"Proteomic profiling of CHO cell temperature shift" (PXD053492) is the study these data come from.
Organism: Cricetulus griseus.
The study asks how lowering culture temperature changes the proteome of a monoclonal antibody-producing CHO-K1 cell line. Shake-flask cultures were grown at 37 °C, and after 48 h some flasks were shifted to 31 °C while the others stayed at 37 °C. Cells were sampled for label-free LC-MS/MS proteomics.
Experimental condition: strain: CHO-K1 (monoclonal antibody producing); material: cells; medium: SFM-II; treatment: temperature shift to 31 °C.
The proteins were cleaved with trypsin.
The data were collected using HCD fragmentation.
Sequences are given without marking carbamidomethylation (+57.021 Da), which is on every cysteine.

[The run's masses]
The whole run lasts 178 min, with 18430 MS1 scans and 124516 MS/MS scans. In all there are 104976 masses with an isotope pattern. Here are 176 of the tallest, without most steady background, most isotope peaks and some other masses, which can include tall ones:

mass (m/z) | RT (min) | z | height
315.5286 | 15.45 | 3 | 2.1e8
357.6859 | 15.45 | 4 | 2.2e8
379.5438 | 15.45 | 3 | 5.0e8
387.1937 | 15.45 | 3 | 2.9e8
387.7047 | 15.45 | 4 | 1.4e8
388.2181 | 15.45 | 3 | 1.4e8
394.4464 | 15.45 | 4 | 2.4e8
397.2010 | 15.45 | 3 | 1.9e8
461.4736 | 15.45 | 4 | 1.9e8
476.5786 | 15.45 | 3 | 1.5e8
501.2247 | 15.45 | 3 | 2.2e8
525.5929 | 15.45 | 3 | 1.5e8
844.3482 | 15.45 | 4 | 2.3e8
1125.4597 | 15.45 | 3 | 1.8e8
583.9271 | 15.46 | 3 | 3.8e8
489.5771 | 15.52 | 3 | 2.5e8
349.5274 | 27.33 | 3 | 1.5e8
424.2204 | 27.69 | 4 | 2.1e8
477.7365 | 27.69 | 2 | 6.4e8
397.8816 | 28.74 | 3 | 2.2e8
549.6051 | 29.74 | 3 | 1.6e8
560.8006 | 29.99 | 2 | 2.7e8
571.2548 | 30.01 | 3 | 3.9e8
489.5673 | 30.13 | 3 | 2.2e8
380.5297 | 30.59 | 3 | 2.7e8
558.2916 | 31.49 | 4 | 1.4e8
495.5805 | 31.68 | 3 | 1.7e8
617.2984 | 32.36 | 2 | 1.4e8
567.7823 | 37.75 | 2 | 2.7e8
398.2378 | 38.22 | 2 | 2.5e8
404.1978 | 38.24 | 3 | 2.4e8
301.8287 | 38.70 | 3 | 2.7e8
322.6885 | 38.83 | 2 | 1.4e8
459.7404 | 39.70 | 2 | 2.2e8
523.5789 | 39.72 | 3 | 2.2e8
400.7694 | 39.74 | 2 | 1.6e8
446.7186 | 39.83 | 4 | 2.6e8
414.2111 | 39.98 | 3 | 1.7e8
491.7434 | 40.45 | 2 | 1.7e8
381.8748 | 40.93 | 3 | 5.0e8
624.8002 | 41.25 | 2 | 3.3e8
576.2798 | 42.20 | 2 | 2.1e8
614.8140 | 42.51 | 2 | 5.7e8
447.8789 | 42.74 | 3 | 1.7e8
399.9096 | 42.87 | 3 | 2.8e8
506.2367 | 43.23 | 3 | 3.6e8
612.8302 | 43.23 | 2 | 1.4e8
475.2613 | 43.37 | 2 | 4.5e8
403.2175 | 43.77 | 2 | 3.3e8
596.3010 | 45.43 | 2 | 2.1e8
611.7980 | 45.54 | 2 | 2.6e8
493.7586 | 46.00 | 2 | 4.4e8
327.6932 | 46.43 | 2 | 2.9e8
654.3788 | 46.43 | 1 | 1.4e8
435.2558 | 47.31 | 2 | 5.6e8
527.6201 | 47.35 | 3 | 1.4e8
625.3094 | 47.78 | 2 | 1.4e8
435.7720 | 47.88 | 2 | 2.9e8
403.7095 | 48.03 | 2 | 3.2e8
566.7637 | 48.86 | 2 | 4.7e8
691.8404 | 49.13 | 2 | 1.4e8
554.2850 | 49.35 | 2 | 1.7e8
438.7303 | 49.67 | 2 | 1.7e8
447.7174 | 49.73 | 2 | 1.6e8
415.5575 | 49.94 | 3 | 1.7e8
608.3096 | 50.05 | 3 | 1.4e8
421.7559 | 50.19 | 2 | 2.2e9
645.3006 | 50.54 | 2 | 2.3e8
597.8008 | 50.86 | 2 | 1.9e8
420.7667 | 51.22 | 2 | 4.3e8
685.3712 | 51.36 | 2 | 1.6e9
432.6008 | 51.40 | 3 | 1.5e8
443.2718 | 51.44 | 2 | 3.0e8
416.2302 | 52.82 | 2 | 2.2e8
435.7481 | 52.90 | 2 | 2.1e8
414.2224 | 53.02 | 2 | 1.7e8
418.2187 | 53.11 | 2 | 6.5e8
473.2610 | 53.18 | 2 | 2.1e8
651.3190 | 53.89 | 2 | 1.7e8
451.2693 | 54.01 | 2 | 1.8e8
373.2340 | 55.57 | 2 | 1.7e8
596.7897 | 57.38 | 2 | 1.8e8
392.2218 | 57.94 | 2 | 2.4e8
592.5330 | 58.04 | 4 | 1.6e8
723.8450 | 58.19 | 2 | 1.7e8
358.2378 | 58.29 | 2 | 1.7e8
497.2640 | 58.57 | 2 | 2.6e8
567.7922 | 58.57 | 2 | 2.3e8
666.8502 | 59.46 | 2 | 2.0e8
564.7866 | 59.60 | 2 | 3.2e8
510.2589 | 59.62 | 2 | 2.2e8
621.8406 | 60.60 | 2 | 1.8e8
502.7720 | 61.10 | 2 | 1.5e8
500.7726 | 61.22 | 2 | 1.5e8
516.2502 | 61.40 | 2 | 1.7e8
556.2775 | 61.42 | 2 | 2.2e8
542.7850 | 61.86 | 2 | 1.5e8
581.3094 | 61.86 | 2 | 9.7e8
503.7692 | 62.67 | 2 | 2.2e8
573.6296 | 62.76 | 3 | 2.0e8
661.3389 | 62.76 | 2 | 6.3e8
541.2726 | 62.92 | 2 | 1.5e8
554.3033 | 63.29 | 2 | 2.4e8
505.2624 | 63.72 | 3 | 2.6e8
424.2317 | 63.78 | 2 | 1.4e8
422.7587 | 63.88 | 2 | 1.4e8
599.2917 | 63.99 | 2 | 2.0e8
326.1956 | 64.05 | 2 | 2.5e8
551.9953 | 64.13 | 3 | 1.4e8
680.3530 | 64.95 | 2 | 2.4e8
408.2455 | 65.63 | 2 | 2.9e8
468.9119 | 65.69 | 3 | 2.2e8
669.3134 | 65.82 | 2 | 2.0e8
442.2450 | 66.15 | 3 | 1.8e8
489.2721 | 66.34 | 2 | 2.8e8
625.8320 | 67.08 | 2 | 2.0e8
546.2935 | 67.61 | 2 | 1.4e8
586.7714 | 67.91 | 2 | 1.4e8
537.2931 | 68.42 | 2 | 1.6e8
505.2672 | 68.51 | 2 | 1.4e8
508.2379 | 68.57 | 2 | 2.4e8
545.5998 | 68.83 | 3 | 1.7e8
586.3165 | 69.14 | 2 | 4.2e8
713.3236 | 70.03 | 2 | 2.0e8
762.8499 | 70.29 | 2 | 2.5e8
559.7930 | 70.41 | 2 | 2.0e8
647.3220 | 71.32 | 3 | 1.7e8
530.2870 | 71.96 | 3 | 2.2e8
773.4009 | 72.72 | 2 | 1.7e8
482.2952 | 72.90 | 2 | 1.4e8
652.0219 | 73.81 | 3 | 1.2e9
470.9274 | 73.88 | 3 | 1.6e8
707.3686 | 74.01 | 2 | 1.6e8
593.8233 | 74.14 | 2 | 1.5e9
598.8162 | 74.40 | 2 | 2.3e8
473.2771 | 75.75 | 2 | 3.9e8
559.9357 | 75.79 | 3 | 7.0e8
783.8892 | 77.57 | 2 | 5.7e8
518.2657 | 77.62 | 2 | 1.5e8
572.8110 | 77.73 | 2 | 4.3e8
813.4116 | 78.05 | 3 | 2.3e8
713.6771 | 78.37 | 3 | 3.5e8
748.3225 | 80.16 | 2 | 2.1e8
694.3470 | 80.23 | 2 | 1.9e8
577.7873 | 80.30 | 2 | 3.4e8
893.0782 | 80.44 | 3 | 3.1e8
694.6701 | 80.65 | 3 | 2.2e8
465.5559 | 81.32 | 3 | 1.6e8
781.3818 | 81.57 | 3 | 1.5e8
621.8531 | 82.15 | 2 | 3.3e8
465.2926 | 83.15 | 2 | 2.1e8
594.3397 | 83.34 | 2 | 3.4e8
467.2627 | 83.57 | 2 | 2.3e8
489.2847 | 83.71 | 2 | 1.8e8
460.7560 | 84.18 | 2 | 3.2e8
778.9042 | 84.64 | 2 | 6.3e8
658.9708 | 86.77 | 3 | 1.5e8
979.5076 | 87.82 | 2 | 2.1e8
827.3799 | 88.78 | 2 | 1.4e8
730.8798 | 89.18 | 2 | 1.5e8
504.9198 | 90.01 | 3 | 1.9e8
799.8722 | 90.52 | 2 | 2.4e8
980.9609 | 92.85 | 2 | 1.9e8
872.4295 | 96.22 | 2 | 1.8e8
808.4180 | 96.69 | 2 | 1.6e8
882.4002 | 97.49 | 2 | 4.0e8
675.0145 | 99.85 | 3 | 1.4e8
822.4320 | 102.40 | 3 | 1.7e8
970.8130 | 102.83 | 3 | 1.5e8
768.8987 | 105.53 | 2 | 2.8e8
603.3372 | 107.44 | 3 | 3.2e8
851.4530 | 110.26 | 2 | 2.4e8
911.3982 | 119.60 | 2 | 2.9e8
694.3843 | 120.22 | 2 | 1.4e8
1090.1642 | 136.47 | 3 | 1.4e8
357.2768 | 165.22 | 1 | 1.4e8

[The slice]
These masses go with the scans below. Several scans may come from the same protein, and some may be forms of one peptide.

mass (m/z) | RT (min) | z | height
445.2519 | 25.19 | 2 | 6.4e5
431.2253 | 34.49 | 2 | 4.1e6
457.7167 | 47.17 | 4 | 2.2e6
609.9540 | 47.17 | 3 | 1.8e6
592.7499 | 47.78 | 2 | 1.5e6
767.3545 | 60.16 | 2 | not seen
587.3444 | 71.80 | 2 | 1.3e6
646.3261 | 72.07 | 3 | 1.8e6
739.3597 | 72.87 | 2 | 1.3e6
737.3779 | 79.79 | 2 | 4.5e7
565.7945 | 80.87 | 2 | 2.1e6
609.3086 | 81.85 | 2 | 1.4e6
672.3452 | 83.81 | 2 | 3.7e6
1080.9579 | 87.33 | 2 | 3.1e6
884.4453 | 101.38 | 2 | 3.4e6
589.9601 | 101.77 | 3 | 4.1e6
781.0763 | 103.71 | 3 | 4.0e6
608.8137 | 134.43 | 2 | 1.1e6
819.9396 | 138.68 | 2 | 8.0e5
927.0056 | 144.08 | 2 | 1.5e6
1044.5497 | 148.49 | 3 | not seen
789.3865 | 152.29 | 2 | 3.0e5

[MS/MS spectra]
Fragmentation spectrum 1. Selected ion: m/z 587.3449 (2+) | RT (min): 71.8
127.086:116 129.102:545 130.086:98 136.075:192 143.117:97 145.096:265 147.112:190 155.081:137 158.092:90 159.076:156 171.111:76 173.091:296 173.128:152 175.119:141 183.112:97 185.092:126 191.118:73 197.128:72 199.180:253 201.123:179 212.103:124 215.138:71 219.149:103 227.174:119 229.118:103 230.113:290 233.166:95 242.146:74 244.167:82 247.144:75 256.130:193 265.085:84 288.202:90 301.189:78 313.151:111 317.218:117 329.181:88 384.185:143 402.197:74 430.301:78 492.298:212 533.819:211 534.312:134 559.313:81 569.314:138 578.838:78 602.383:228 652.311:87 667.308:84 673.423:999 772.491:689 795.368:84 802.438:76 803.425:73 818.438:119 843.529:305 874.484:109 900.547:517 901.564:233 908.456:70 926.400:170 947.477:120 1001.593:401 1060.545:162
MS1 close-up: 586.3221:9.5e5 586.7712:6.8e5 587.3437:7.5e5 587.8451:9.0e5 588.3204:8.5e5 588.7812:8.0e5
Peak labels:
m/z 129.10: y1-18
m/z 130.09: y1-17
m/z 143.12: int(AV-28)
m/z 145.10: a2
m/z 147.11: y1
m/z 155.08: b2-18
m/z 159.08: int(TG)
m/z 171.11: int(AV)
m/z 173.09: b2
m/z 212.10: int(TGA-18)
m/z 230.11: int(TGA)
m/z 256.13: b3-18
m/z 313.15: b4-18
m/z 317.22: y3
m/z 329.18: int(TGAV)
m/z 384.19: b5-18
m/z 402.20: b5
m/z 430.30: y4
m/z 492.30: y11-18(2+)
m/z 602.38: y6
m/z 673.42: y7
m/z 772.49: y8
m/z 843.53: y9
m/z 900.55: y10
m/z 1001.59: y11
Peptide: ATTGAVATALGLK
Estimated confidence: secure
Next best: nothing close
Source protein: Sidoreflexin (Sfxn3, G3IDB0)

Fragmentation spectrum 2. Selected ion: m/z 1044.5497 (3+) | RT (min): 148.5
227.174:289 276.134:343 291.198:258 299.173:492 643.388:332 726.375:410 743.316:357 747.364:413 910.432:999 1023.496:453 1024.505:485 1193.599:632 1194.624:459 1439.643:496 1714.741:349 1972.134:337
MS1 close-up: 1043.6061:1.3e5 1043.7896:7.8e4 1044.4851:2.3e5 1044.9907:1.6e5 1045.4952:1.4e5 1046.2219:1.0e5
Peak labels:
m/z 227.17: int(LL)
m/z 299.17: b3
m/z 747.36: y6
m/z 910.43: y7
m/z 1023.50: y8
m/z 1024.51: y8 iso1
m/z 1193.60: y10
Peptide: ANLYLLPTGEVVYFVASVAVLYSVEEQR picked at isotope +2
Estimated confidence: uncertain
Next best: nothing close
Source protein: Echinoderm microtubule-associated protein-like 2 isoform X2 (Eml2, A0A9J7K9H7), if the peptide is right

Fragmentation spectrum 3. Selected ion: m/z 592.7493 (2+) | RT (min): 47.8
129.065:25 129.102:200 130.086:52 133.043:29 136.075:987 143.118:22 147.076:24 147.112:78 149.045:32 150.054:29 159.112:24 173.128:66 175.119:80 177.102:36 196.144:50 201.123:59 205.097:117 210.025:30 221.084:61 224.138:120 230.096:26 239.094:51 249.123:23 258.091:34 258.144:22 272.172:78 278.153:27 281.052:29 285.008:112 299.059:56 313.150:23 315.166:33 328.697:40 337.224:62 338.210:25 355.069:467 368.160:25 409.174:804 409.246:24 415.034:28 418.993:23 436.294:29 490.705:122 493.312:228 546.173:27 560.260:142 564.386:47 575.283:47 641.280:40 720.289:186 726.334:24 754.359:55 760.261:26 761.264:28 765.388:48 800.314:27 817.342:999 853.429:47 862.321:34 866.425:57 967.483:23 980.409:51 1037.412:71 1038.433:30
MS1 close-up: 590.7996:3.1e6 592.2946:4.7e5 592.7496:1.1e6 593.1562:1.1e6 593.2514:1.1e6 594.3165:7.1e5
Peak labels:
m/z 133.04: Imm-C(cam)
m/z 136.08: Imm-Y
m/z 175.12: y1
m/z 177.10: a2
m/z 205.10: b2
m/z 230.10: int(PC-28)
m/z 258.09: int(PC)
m/z 272.17: y2
m/z 368.16: b3
m/z 409.17: y6(2+)
m/z 490.71: y7(2+)
m/z 560.26: y4
m/z 720.29: y5
m/z 800.31: y6-17
m/z 817.34: y6
m/z 980.41: y7
Peptide: FGYPCCQPR
Estimated confidence: secure
Next best: nothing close
Source protein: Echinoderm microtubule-associated protein-like 2 isoform X2 (Eml2, A0A9J7K9H7)

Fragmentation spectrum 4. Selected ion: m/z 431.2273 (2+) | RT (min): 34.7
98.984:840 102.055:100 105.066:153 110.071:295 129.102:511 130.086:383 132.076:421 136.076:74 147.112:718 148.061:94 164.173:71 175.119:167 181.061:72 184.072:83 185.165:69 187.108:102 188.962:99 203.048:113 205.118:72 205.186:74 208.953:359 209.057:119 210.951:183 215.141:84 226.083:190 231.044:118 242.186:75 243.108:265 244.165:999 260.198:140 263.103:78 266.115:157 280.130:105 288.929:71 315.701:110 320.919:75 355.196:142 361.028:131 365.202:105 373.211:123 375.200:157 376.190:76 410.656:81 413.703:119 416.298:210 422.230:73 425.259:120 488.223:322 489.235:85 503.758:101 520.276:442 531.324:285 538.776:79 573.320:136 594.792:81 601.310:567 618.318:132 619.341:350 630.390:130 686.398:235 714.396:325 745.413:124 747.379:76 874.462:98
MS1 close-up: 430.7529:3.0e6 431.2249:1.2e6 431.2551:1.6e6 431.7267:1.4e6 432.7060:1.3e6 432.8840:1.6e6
Peak labels:
m/z 102.06: Imm-E
m/z 129.10: y1-18
m/z 130.09: y1-17
m/z 147.11: y1
m/z 226.08: b2-17
m/z 243.11: b2
m/z 244.17: y2
m/z 355.20: y3-18
m/z 365.20: y6-18(2+)
m/z 373.21: y3
m/z 375.20: int(QVF)
m/z 520.28: y4
m/z 619.34: y5
Peptide: NQVFEPK
Estimated confidence: secure
Next best: nothing close
Source protein: glutathione transferase (H671_1g2858, A0A061IPJ5)

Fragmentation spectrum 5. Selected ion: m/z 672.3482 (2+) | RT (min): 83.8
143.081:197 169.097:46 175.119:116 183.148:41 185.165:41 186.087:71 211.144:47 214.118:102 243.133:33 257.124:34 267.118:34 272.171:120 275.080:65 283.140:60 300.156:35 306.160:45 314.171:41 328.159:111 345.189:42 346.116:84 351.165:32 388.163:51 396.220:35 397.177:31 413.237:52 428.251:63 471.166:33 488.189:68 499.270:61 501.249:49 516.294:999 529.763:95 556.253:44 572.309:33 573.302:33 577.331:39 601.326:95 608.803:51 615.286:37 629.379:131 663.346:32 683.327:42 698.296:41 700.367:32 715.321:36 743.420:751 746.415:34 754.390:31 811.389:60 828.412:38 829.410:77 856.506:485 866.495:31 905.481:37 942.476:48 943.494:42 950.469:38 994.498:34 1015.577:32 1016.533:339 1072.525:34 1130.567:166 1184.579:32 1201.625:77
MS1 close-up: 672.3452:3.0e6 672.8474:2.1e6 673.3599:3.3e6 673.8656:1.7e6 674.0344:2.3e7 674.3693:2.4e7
Peak labels:
m/z 143.08: b2
m/z 175.12: y1
m/z 183.15: int(IP-28)
m/z 186.09: int(AN)
m/z 211.14: int(IP)
m/z 214.12: b3
m/z 257.12: int(AAN)
m/z 275.08: int(NC)
m/z 306.16: y2
m/z 328.16: b4
m/z 346.12: int(ANC)
m/z 388.16: int(NCI)
m/z 471.17: b5-17
m/z 488.19: b5
m/z 499.27: y4-17
m/z 501.25: int(CINI)
m/z 516.29: y4
m/z 629.38: y5
m/z 663.35: precursor-18(2+)
m/z 698.30: b7-17
m/z 715.32: b7
m/z 743.42: y6
m/z 811.39: b8-17
m/z 828.41: b8
m/z 856.51: y7
m/z 1016.53: y8
m/z 1130.57: y9
m/z 1184.58: y10-17
m/z 1201.63: y10
Peptide: AAANCINIPLMR
Estimated confidence: secure
Next best: nothing close
Source protein: Sidoreflexin (Sfxn3, G3IDB0)

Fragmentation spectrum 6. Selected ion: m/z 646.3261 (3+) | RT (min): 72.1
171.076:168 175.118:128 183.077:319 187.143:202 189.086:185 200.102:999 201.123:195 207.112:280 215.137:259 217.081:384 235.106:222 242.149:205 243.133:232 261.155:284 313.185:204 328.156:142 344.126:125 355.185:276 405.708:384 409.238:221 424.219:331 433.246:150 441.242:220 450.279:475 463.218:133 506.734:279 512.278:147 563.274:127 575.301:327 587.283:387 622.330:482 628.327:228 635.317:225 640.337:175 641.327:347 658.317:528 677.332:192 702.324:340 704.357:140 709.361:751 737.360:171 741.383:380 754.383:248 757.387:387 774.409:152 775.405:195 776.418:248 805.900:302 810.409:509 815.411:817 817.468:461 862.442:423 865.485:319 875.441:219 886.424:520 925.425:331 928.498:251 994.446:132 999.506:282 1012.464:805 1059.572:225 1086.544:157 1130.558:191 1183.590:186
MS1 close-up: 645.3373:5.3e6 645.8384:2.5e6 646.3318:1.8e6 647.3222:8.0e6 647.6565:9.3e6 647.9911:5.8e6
Peak labels:
m/z 183.08: b2-17
m/z 200.10: b2
m/z 261.16: y2
m/z 313.19: b3
m/z 424.22: y3
m/z 441.24: b4
m/z 463.22: int(EVAY)
m/z 512.28: b5
m/z 587.28: y4
m/z 622.33: b6-18
m/z 640.34: b6
m/z 658.32: y5
m/z 704.36: y12-18(2+)
m/z 737.36: b7-17
m/z 754.38: b7
m/z 757.39: y6
m/z 886.42: y7
m/z 999.51: y8
m/z 1086.54: y9
m/z 1183.59: y10
Peptide: AQIQAQNPSIEVAYYNK
Estimated confidence: secure
Next best: nothing close
Source protein: Sidoreflexin (Sfxn3, G3IDB0)
Probable second peptide in the scan: TDLEKDIISDTSGDFRK/3 at m/z 647.32, with b2 217.08, y3 450.28, b6 702.32, y6 709.36, y7 810.41, b7 815.41, b8 928.50, y9 1012.46, b10 1130.56

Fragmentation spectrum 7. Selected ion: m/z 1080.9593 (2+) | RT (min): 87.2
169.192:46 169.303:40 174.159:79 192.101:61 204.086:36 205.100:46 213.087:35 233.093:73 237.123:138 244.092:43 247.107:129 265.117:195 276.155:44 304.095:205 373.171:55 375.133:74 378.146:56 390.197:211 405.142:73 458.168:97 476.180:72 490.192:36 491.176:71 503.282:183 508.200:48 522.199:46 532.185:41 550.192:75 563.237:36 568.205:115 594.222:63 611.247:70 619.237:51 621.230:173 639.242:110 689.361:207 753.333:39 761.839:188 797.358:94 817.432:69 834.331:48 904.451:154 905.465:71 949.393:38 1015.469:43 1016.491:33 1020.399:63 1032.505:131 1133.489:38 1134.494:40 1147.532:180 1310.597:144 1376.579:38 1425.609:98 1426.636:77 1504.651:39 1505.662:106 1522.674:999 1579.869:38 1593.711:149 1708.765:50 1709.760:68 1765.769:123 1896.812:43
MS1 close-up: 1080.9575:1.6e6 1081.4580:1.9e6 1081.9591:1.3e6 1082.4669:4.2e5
Peak labels:
m/z 205.10: int(TM-28)
m/z 213.09: int(PD)
m/z 233.09: int(TM)
m/z 237.12: a2
m/z 244.09: int(DQ)
m/z 247.11: b2-18
m/z 265.12: b2
m/z 276.16: y2
m/z 304.10: int(MGD)
m/z 373.17: y3-17
m/z 375.13: int(MGDA)
m/z 378.15: b3-18
m/z 390.20: y3
m/z 405.14: int(TMGD)
m/z 491.18: int(PDYD)
m/z 503.28: y4
m/z 550.19: b5-18
m/z 568.21: b5
m/z 611.25: a6
m/z 619.24: int(PDYDQ)
m/z 621.23: b6-18
m/z 639.24: b6
m/z 689.36: y5
m/z 753.33: y12-17(2+)
m/z 761.84: y12(2+)
m/z 797.36: y13(2+)
m/z 904.45: y7
m/z 1015.47: y8-17
m/z 1032.51: y8
m/z 1147.53: y9
m/z 1310.60: y10
m/z 1425.61: y11
m/z 1504.65: y12-18
m/z 1505.66: y12-17
m/z 1522.67: y12
m/z 1593.71: y13
m/z 1765.77: y15
m/z 1896.81: y16
Peptide: YTMGDAPDYDQSQWLNEK
Estimated confidence: secure
Next best: nothing close
Source protein: glutathione transferase (H671_1g2858, A0A061IPJ5)

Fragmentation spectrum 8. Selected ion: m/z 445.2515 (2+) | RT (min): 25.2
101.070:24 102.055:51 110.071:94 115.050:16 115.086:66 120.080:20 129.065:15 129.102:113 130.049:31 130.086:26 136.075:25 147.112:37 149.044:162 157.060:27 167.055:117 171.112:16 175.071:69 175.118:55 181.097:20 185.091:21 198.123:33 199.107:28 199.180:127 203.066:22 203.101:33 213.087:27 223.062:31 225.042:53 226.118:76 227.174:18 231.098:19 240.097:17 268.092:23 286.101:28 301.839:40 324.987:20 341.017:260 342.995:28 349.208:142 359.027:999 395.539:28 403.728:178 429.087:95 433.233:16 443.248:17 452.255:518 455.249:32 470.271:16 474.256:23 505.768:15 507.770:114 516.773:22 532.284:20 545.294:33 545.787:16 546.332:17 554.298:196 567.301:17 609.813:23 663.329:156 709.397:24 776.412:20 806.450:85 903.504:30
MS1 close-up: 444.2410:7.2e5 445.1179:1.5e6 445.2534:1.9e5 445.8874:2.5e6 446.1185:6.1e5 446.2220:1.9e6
Peak labels:
m/z 101.07: Imm-Q
m/z 102.06: Imm-E
m/z 129.10: y1-18
m/z 130.09: y1-17
m/z 147.11: y1
m/z 199.18: a2
m/z 227.17: b2
m/z 663.33: y6
m/z 776.41: y7
Peptide: LITEQASK
Estimated confidence: probable
Next best: nothing close
Source protein: Isocitrate dehydrogenase [NAD] subunit, mitochondrial (Idh3a, A0A8C2M7Q8)

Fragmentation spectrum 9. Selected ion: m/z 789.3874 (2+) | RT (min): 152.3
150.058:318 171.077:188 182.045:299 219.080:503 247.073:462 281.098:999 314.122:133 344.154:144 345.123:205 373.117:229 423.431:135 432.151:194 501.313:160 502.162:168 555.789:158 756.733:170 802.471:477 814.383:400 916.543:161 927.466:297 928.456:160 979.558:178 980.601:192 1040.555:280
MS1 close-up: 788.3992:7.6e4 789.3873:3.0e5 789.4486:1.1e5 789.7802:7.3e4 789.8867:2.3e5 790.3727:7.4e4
Peak labels:
m/z 150.06: y1
m/z 219.08: a2
m/z 247.07: b2
m/z 281.10: y2
m/z 432.15: b4
m/z 814.38: b8
m/z 927.47: b9
m/z 1040.56: b10
Peptide: DMANPTALLLSAVMM
Estimated confidence: secure
Next best: nothing close
Source protein: Isocitrate dehydrogenase [NAD] subunit, mitochondrial (Idh3a, A0A8C2M7Q8)

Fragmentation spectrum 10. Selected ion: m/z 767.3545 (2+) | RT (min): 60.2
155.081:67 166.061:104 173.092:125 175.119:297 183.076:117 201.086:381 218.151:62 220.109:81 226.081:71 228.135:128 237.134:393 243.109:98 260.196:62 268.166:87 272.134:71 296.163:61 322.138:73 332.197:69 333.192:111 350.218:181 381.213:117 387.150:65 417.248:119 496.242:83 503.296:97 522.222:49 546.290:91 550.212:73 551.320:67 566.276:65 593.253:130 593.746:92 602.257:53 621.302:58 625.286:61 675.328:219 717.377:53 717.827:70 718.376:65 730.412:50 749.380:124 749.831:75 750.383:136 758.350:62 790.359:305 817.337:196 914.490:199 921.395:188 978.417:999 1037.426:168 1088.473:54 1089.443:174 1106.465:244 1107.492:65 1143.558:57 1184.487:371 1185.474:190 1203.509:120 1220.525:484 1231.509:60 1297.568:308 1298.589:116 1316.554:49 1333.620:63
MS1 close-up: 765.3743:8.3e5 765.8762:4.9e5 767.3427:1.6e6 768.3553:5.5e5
Compared with scan 3, this peptide measures about 349.21 Da heavier. Recurring here: scan 3's y1 and y6. Shifted by that mass: that scan's b3 to 717.38 (b6 here).
Peak labels:
m/z 175.12: y1
m/z 237.13: b2
m/z 350.22: b3
m/z 717.38: b6
m/z 717.83: y11(2+)
m/z 758.35: precursor-18(2+)
m/z 817.34: y6
m/z 1037.43: y8
m/z 1184.49: y9
m/z 1297.57: y10
Peptide: VHLFGYPCCQPR
Estimated confidence: secure
Next best: nothing close
Source protein: Echinoderm microtubule-associated protein-like 2 isoform X2 (Eml2, A0A9J7K9H7)
Probable second peptide in the scan: EAINQGMDEELER/2 at m/z 767.34, with b2 201.09, y4 546.29, y5 675.33, y6 790.36, y7 921.40, y8 978.42, y10 1220.53

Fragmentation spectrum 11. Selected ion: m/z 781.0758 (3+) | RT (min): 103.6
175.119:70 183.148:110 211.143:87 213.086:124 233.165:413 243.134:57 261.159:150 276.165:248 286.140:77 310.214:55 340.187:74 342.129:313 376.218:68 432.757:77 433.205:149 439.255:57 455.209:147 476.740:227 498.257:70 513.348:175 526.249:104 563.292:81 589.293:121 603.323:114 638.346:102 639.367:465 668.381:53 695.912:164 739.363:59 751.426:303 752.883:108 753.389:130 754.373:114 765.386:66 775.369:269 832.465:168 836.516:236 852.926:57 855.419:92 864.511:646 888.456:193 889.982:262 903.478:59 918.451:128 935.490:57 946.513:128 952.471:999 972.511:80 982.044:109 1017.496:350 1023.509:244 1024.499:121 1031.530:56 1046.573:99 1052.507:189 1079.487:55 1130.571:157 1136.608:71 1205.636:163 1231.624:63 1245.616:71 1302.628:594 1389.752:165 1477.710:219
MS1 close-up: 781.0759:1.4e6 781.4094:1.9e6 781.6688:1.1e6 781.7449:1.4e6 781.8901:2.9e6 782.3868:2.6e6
Peak labels:
m/z 175.12: y1
m/z 276.17: y2
m/z 342.13: int(PDE)
m/z 376.22: b7(2+)
m/z 432.76: b8(2+)
m/z 433.21: int(APTY)
m/z 439.26: int(LIPD)
m/z 455.21: int(IPDE)
m/z 476.74: y8(2+)
m/z 526.25: int(PDELA)
m/z 603.32: b11(2+)
m/z 638.35: b6
m/z 739.36: y13(2+)
m/z 751.43: b7
m/z 754.37: y6
m/z 836.52: a8
m/z 855.42: y7
m/z 864.51: b8
m/z 952.47: y8
m/z 1023.51: y9
m/z 1205.64: b11
m/z 1389.75: b13
m/z 1477.71: y13
Peptide: GRPVPMLIPDELAPTYSLDTR
Estimated confidence: secure
Next best: nothing close
Source protein: Echinoderm microtubule-associated protein-like 2 isoform X2 (Eml2, A0A9J7K9H7)

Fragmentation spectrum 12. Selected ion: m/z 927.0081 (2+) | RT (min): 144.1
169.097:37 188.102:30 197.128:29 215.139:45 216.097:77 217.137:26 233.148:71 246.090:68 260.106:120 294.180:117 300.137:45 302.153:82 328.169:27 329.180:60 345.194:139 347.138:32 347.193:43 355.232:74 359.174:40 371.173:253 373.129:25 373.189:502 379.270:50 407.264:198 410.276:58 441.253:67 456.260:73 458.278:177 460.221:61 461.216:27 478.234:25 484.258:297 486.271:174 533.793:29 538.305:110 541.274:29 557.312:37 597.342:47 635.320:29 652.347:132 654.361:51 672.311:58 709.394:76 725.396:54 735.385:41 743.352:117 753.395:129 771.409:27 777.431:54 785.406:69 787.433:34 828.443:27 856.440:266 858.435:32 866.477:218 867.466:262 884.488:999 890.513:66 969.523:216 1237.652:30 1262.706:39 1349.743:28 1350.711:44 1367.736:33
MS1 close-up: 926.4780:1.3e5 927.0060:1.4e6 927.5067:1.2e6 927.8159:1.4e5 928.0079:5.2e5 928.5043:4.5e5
Peak labels:
m/z 169.10: int(PA)
m/z 188.10: int(NT-28)
m/z 197.13: int(PV)
m/z 215.14: y2-18
m/z 216.10: int(NT)
m/z 233.15: y2
m/z 246.09: int(MN)
m/z 260.11: int(GMA)
m/z 294.18: int(PPV)
m/z 300.14: int(PAM)
m/z 302.15: b3
m/z 329.18: y3-18
m/z 345.19: a4
m/z 347.14: int(MNT)
m/z 347.19: y3
m/z 359.17: int(IMN)
m/z 371.17: int(PAMA)
m/z 373.19: b4
m/z 407.26: int(IPPV)
m/z 441.25: int(PVIM)
m/z 458.28: a5
m/z 460.22: y4-18
m/z 478.23: y4
m/z 484.26: int(PAMAI)
m/z 486.27: b5
m/z 538.31: int(PPVIM)
m/z 652.35: int(PPVIMN)
m/z 654.36: b7
m/z 785.41: b8
m/z 787.43: y7
m/z 828.44: a9
m/z 856.44: b9
m/z 866.48: y8-18
m/z 867.47: y8-17
m/z 884.49: y8
m/z 969.52: b10
m/z 1262.71: b13
m/z 1349.74: y13-18
m/z 1350.71: y13-17
m/z 1367.74: y13
Peptide: IGMAIPAMAIPPVIMNTL
Estimated confidence: secure
Next best: nothing close
Source protein: Sidoreflexin (Sfxn3, G3IDB0)

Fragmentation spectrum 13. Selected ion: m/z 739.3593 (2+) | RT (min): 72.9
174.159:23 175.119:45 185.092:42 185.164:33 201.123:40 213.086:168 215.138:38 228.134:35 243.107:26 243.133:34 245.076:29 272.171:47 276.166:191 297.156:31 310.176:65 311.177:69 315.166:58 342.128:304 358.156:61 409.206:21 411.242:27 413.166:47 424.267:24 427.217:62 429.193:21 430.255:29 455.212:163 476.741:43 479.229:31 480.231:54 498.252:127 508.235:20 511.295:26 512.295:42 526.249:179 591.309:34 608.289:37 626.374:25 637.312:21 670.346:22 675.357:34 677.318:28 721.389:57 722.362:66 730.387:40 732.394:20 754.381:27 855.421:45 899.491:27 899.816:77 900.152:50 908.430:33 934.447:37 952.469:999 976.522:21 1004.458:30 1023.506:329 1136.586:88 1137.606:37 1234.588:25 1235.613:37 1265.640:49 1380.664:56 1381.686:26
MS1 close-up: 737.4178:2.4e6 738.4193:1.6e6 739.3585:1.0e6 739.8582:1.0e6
Relative to scan 11, the neutral mass is about 863.50 Da lighter. Shared peaks include scan 11's y1, y2, y6, y7, y8, y8(2+) and y9. Shifted by that mass: that scan's b11 to 342.13 (b3 here), b13 to 526.25 (b5 here).
Peak labels:
m/z 175.12: y1
m/z 185.09: a2
m/z 201.12: int(SL)
m/z 213.09: b2
m/z 215.14: int(EL-28)
m/z 243.13: int(EL)
m/z 245.08: int(DE)
m/z 276.17: y2
m/z 342.13: b3
m/z 427.22: a4
m/z 455.21: b4
m/z 476.74: y8(2+)
m/z 498.25: a5
m/z 508.24: b5-18
m/z 526.25: b5
m/z 591.31: y5
m/z 754.38: y6
m/z 855.42: y7
m/z 952.47: y8
m/z 1023.51: y9
m/z 1136.59: y10
m/z 1265.64: y11
m/z 1380.66: y12
Peptide: PDELAPTYSLDTR
Estimated confidence: secure
Next best: nothing close
Source protein: Echinoderm microtubule-associated protein-like 2 isoform X2 (Eml2, A0A9J7K9H7)

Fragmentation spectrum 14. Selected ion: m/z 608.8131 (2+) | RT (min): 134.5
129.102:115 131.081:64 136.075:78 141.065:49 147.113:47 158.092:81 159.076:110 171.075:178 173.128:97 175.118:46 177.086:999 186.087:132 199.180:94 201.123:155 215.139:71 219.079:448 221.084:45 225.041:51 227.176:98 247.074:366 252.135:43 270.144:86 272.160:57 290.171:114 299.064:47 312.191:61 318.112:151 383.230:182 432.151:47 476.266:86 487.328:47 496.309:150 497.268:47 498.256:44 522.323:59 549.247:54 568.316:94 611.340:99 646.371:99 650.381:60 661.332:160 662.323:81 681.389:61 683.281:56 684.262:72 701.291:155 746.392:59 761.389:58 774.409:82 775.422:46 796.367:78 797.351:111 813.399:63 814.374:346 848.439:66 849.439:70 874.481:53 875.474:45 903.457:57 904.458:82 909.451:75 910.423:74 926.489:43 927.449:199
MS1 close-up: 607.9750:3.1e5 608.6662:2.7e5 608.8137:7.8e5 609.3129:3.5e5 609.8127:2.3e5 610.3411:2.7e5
Compared with scan 9, this peptide measures about 361.15 Da lighter. Recurring here: scan 9's b2, b4, b8 and b9.
Peak labels:
m/z 158.09: int(AN-28)
m/z 159.08: y2-18
m/z 173.13: int(LS-28)
m/z 177.09: y2
m/z 186.09: int(AN)
m/z 199.18: int(LL-28)
m/z 201.12: int(LS)
m/z 219.08: a2
m/z 227.18: int(LL)
m/z 247.07: b2
m/z 252.14: int(PTA-18)
m/z 270.14: int(PTA)
m/z 272.16: y3-18
m/z 290.17: y3
m/z 318.11: b3
m/z 383.23: int(PTAL)
m/z 432.15: b4
m/z 496.31: int(PTALL)
m/z 683.28: b7-18
m/z 684.26: b7-17
m/z 701.29: b7
m/z 796.37: b8-18
m/z 797.35: b8-17
m/z 814.37: b8
m/z 909.45: b9-18
m/z 910.42: b9-17
m/z 927.45: b9
Peptide: DMANPTALLLSA
Estimated confidence: secure
Next best: nothing close
Source protein: Isocitrate dehydrogenase [NAD] subunit, mitochondrial (Idh3a, A0A8C2M7Q8)

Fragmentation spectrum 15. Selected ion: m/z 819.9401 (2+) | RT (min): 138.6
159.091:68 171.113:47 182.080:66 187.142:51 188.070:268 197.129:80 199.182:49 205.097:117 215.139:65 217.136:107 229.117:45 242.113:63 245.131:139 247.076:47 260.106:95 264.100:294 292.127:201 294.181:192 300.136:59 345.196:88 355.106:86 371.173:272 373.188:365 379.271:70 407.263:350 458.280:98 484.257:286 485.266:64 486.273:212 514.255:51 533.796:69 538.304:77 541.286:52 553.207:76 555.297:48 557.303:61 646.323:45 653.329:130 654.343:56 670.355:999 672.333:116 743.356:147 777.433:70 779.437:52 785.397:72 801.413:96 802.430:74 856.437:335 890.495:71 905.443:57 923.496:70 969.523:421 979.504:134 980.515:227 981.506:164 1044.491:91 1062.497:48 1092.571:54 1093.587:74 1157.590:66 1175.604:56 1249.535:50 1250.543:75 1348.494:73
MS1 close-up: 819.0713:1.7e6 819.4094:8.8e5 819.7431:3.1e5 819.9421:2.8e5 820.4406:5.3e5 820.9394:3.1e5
Relative to scan 12, this peptide measures about 214.14 Da lighter. Shared peaks include that scan's b4, b5, b8, b9 and b10. Shifted by that mass: that scan's y4 to 264.10 (y2 here), y8 to 670.36 (y6 here).
Peak labels:
m/z 171.11: b2
m/z 247.08: y2-17
m/z 260.11: int(GMA)
m/z 264.10: y2
m/z 294.18: int(PPV)
m/z 300.14: int(PAM)
m/z 345.20: a4
m/z 371.17: int(PAMA)
m/z 373.19: b4
m/z 407.26: int(IPPV)
m/z 458.28: a5
m/z 484.26: int(PAMAI)
m/z 486.27: b5
m/z 538.30: int(PPVIM)
m/z 653.33: y6-17
m/z 670.36: y6
m/z 785.40: b8
m/z 856.44: b9
m/z 969.52: b10
Peptide: IGMAIPAMAIPPVIMN
Estimated confidence: probable
Next best: nothing close
Source protein: Sidoreflexin (Sfxn3, G3IDB0)

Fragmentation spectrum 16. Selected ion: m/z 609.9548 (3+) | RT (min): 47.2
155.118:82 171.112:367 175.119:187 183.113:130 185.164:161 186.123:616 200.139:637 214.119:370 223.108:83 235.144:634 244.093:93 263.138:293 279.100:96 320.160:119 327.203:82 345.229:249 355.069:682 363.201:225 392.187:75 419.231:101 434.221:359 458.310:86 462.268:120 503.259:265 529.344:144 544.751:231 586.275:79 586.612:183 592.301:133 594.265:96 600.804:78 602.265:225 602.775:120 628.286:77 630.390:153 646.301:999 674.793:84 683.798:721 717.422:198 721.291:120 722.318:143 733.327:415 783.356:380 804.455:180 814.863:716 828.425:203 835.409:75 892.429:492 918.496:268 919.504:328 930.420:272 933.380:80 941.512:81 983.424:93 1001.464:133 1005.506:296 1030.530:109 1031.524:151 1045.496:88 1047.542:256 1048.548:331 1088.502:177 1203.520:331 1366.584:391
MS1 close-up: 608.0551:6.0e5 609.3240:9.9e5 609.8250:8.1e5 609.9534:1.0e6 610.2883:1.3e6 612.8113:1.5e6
Peak labels:
m/z 183.11: b2-17
m/z 200.14: b2
m/z 235.14: int(YV-28)
m/z 263.14: int(YV)
m/z 363.20: b3
m/z 392.19: y7(2+)
m/z 434.22: y4
m/z 462.27: b4
m/z 544.75: y10(2+)
m/z 586.28: y15(3+)
m/z 602.27: y11(2+)
m/z 628.29: y6-18
m/z 646.30: y6
m/z 674.79: y12-18(2+)
m/z 683.80: y12(2+)
m/z 733.33: y13(2+)
m/z 783.36: y7
m/z 814.86: y14(2+)
m/z 930.42: y8
m/z 1001.46: y9
m/z 1045.50: b9
m/z 1088.50: y10
m/z 1203.52: y11
m/z 1366.58: y12
Peptide: AKYVYDSAFHPDTGEK
Estimated confidence: secure
Next best: nothing close
Source protein: Sidoreflexin (Sfxn3, G3IDB0)

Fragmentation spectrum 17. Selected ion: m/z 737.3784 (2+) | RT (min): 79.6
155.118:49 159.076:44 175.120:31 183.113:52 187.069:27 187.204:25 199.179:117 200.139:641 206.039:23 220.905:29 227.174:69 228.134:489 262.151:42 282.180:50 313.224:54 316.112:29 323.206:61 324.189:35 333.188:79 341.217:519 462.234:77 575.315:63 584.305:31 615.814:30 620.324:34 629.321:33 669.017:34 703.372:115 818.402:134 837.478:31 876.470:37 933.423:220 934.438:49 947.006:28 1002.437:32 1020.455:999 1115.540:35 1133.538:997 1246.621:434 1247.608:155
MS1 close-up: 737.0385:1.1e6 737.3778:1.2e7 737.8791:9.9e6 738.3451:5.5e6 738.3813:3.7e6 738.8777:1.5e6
Peak labels:
m/z 159.08: int(AS)
m/z 175.12: y1
m/z 199.18: int(LL-28)
m/z 200.14: a2
m/z 227.17: int(LL)
m/z 228.13: b2
m/z 262.15: y2
m/z 313.22: a3
m/z 323.21: b3-18
m/z 324.19: b3-17
m/z 333.19: y3
m/z 341.22: b3
m/z 462.23: y4
m/z 575.32: y5
m/z 703.37: y6
m/z 818.40: y7
m/z 933.42: y8
m/z 1002.44: y9-18
m/z 1020.46: y9
m/z 1115.54: y10-18
m/z 1133.54: y10
m/z 1246.62: y11
Peptide: NLLLSDDQLEASR
Estimated confidence: secure
Next best: nothing close
Source protein: Sidoreflexin (Sfxn3, G3IDB0)

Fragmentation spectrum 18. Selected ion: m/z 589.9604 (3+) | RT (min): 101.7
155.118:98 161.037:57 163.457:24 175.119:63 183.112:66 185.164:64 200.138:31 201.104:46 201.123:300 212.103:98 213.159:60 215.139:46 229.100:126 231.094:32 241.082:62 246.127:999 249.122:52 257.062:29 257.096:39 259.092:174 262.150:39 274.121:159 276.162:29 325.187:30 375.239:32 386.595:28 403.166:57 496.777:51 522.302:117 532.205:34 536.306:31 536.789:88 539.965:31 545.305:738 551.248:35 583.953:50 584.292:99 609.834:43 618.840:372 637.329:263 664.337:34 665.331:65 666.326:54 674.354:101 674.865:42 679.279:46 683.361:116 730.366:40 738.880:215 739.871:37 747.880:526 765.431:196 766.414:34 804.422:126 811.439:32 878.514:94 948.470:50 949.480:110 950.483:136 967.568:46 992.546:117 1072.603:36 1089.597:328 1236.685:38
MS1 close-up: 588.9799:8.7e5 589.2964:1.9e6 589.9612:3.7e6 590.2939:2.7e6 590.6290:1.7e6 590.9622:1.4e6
Peak labels:
m/z 175.12: y1
m/z 183.11: int(IS-18)
m/z 201.12: int(IS)
m/z 212.10: int(PN)
m/z 241.08: int(EE-18)
m/z 246.13: a2
m/z 259.09: int(EE)
m/z 262.15: y2
m/z 274.12: b2
m/z 325.19: int(PNL)
m/z 375.24: y3
m/z 403.17: b3
m/z 496.78: y8(2+)
m/z 522.30: y4
m/z 532.21: b4
m/z 536.31: y9-18(2+)
m/z 536.79: y9-17(2+)
m/z 545.31: y9(2+)
m/z 583.95: precursor-18(3+)
m/z 584.29: precursor-17(3+)
m/z 609.83: y10-18(2+)
m/z 618.84: y10(2+)
m/z 637.33: y5
m/z 674.35: y11-18(2+)
m/z 679.28: b5
m/z 683.36: y11(2+)
m/z 738.88: y12-18(2+)
m/z 747.88: y12(2+)
m/z 765.43: y6
m/z 804.42: y13(2+)
m/z 878.51: y7
m/z 992.55: y8
m/z 1089.60: y9
m/z 1236.69: y10
Peptide: CLEEFPNLKDFISR
Estimated confidence: secure
Next best: nothing close
Source protein: glutathione transferase (H671_1g2858, A0A061IPJ5)

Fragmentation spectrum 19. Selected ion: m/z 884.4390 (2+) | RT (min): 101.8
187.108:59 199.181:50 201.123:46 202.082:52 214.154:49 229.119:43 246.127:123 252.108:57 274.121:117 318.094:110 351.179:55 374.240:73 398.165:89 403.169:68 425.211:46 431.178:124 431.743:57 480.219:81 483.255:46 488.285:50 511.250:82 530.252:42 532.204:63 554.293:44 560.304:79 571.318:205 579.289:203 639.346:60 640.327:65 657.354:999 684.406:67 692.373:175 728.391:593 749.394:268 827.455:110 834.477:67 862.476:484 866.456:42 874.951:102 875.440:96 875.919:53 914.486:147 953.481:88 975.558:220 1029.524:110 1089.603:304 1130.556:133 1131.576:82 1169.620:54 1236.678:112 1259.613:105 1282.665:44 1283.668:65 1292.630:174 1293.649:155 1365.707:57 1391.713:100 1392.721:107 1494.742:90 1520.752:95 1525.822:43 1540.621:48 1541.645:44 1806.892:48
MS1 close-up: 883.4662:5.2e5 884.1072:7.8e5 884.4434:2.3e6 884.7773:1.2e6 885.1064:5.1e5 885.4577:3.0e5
Same neutral mass as scan 18, at another charge and at about the same time. The peaks in common include scan 18's b2, b3, b4, y9 and y10.
Peak labels:
m/z 246.13: a2
m/z 274.12: b2
m/z 403.17: b3
m/z 532.20: b4
m/z 875.44: precursor-18(2+)
m/z 875.92: precursor-17(2+)
m/z 1089.60: y9
m/z 1236.68: y10
m/z 1365.71: y11
m/z 1494.74: y12
Peptide: CLEEFPNLKDFISR
Estimated confidence: favoured
Next best: CLEEFNPLKDFISR, outside chance
The peaks leave doubt about the order of one residue pair.
Source protein: glutathione transferase (H671_1g2858, A0A061IPJ5), if the peptide is right
Probable second peptide in the scan: HNVEVLGILSDDVETDSVAPGENLK/3 at m/z 884.11, with b2 252.11, b3 351.18, y3 374.24, b4 480.22, y5 560.30, b5 579.29, y6 657.35, b6 692.37, y7 728.39, b7 749.39, y8 827.46, b8 862.48, y9 914.49, b9 975.56, y10 1029.52, y12 1259.61, b13 1391.71, b14 1520.75

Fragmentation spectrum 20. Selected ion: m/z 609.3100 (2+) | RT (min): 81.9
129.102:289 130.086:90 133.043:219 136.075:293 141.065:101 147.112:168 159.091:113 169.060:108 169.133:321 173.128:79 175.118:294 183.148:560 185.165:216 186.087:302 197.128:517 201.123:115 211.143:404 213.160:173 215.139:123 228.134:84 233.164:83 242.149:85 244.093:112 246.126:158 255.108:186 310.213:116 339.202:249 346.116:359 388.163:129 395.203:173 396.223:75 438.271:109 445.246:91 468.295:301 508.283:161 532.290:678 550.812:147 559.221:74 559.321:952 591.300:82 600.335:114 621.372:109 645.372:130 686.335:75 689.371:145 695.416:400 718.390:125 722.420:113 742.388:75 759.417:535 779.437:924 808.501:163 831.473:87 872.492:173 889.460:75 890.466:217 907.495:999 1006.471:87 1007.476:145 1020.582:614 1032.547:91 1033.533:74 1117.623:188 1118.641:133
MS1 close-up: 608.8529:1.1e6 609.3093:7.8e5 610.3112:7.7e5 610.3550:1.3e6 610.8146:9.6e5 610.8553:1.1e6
Peak labels:
m/z 133.04: Imm-C(cam)
m/z 169.06: b2-17
m/z 175.12: y1
m/z 186.09: b2
m/z 346.12: b3
m/z 532.29: y4
m/z 645.37: y5
m/z 686.34: b6
m/z 695.42: y6-64
m/z 742.39: y6-17
m/z 759.42: y6
m/z 808.50: y7-64
m/z 872.49: y7
Peptide: ANCINIPLM[Oxidation]R
Estimated confidence: secure
Next best: nothing close
Source protein: Sidoreflexin (Sfxn3, G3IDB0)

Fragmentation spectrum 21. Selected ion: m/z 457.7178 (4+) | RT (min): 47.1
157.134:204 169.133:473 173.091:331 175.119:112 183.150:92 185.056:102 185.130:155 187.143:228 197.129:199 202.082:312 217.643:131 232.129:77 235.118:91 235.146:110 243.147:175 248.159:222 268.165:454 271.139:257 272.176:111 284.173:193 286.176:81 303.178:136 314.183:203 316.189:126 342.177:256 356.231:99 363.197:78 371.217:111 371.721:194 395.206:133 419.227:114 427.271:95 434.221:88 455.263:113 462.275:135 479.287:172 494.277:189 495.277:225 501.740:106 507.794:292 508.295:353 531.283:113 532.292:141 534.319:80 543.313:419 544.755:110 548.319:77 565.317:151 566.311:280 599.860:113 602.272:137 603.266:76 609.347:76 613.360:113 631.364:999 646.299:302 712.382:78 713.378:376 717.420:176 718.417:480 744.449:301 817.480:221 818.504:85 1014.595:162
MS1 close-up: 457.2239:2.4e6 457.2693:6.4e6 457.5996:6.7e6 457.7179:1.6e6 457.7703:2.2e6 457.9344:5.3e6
The same neutral mass as scan 16, in a different charge state and at about the same time. Shared peaks include that scan's b3, b4, y4, y6, y10(2+) and y11(2+).
Peak labels:
m/z 363.20: b3
m/z 434.22: y4
m/z 462.28: b4
m/z 544.76: y10(2+)
m/z 602.27: y11(2+)
m/z 646.30: y6
Peptide: AKYVYDSAFHPDTGEK
Estimated confidence: probable
Next best: nothing close
Source protein: Sidoreflexin (Sfxn3, G3IDB0)

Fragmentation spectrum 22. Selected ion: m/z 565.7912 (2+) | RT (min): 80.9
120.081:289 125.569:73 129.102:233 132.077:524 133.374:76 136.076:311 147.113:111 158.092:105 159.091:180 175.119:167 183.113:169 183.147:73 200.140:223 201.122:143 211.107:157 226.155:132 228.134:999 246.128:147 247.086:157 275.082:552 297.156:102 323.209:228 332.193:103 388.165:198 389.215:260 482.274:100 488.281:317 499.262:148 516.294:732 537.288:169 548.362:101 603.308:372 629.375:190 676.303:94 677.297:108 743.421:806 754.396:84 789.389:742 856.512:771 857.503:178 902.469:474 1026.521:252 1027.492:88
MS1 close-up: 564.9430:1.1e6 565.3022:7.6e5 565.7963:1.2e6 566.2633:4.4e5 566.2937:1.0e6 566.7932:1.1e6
Relative to scan 5, this peptide measures about 213.11 Da lighter. Shared peaks include scan 5's y1, y4, y5, y6 and y7. Moved by the same mass: scan 5's b5 to 275.08 (b2 here).
Peak labels:
m/z 158.09: y1-17
m/z 175.12: y1
m/z 247.09: a2
m/z 275.08: b2
m/z 388.17: b3
m/z 499.26: y4-17
m/z 516.29: y4
m/z 629.38: y5
m/z 743.42: y6
m/z 856.51: y7
Peptide: NCINIPLMR
Estimated confidence: secure
Next best: nothing close
Source protein: Sidoreflexin (Sfxn3, G3IDB0)

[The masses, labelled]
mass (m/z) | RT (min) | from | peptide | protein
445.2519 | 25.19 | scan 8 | LITEQASK | Idh3a
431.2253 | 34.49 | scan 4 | NQVFEPK | glutathione transferase (A0A061IPJ5)
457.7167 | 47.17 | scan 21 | AKYVYDSAFHPDTGEK | Sfxn3
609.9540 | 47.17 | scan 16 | AKYVYDSAFHPDTGEK | Sfxn3
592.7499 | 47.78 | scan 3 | FGYPCCQPR | Eml2
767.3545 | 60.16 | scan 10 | VHLFGYPCCQPR | Eml2
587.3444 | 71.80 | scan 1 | ATTGAVATALGLK | Sfxn3
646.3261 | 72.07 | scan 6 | AQIQAQNPSIEVAYYNK | Sfxn3
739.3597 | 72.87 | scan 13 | PDELAPTYSLDTR | Eml2
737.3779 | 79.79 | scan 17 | NLLLSDDQLEASR | Sfxn3
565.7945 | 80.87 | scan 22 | NCINIPLMR | Sfxn3
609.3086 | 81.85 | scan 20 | ANCINIPLM[Oxidation]R | Sfxn3
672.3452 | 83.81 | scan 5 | AAANCINIPLMR | Sfxn3
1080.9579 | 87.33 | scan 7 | YTMGDAPDYDQSQWLNEK | glutathione transferase (A0A061IPJ5)
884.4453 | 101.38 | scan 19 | CLEEFPNLKDFISR (uncertain) | glutathione transferase (A0A061IPJ5), if the peptide is right
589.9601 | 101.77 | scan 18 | CLEEFPNLKDFISR | glutathione transferase (A0A061IPJ5)
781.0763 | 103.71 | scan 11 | GRPVPMLIPDELAPTYSLDTR | Eml2
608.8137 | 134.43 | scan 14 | DMANPTALLLSA | Idh3a
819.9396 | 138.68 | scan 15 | IGMAIPAMAIPPVIMN | Sfxn3
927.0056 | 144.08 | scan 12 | IGMAIPAMAIPPVIMNTL | Sfxn3
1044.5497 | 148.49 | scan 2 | ANLYLLPTGEVVYFVASVAVLYSVEEQR picked at isotope +2 (uncertain) | Eml2, if the peptide is right
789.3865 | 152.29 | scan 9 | DMANPTALLLSAVMM | Idh3a

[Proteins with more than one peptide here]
- Scans 1, 5, 6, 12, 15, 16, 17, 20, 21 and 22: 9 peptides of Sidoreflexin (Sfxn3, G3IDB0). These scans cover residues 35-47, 70-85, 153-165, 185-196, 233-250 and 303-319 of its 321 residues.
- Scans 3, 10, 11 and 13: 4 peptides of Echinoderm microtubule-associated protein-like 2 isoform X2 (Eml2, A0A9J7K9H7). These scans cover residues 173-193 and 743-754 of its 795 residues. Scan 2 may belong here too.
- Scans 4, 7 and 18: 3 peptides of glutathione transferase (H671_1g2858, A0A061IPJ5). These scans cover residues 292-309 and 426-446 of its 707 residues. Scan 19 may belong here too.
- Scans 8, 9 and 14: 3 peptides of Isocitrate dehydrogenase [NAD] subunit, mitochondrial (Idh3a, A0A8C2M7Q8). These scans cover residues 186-193 and 316-330 of its 382 residues.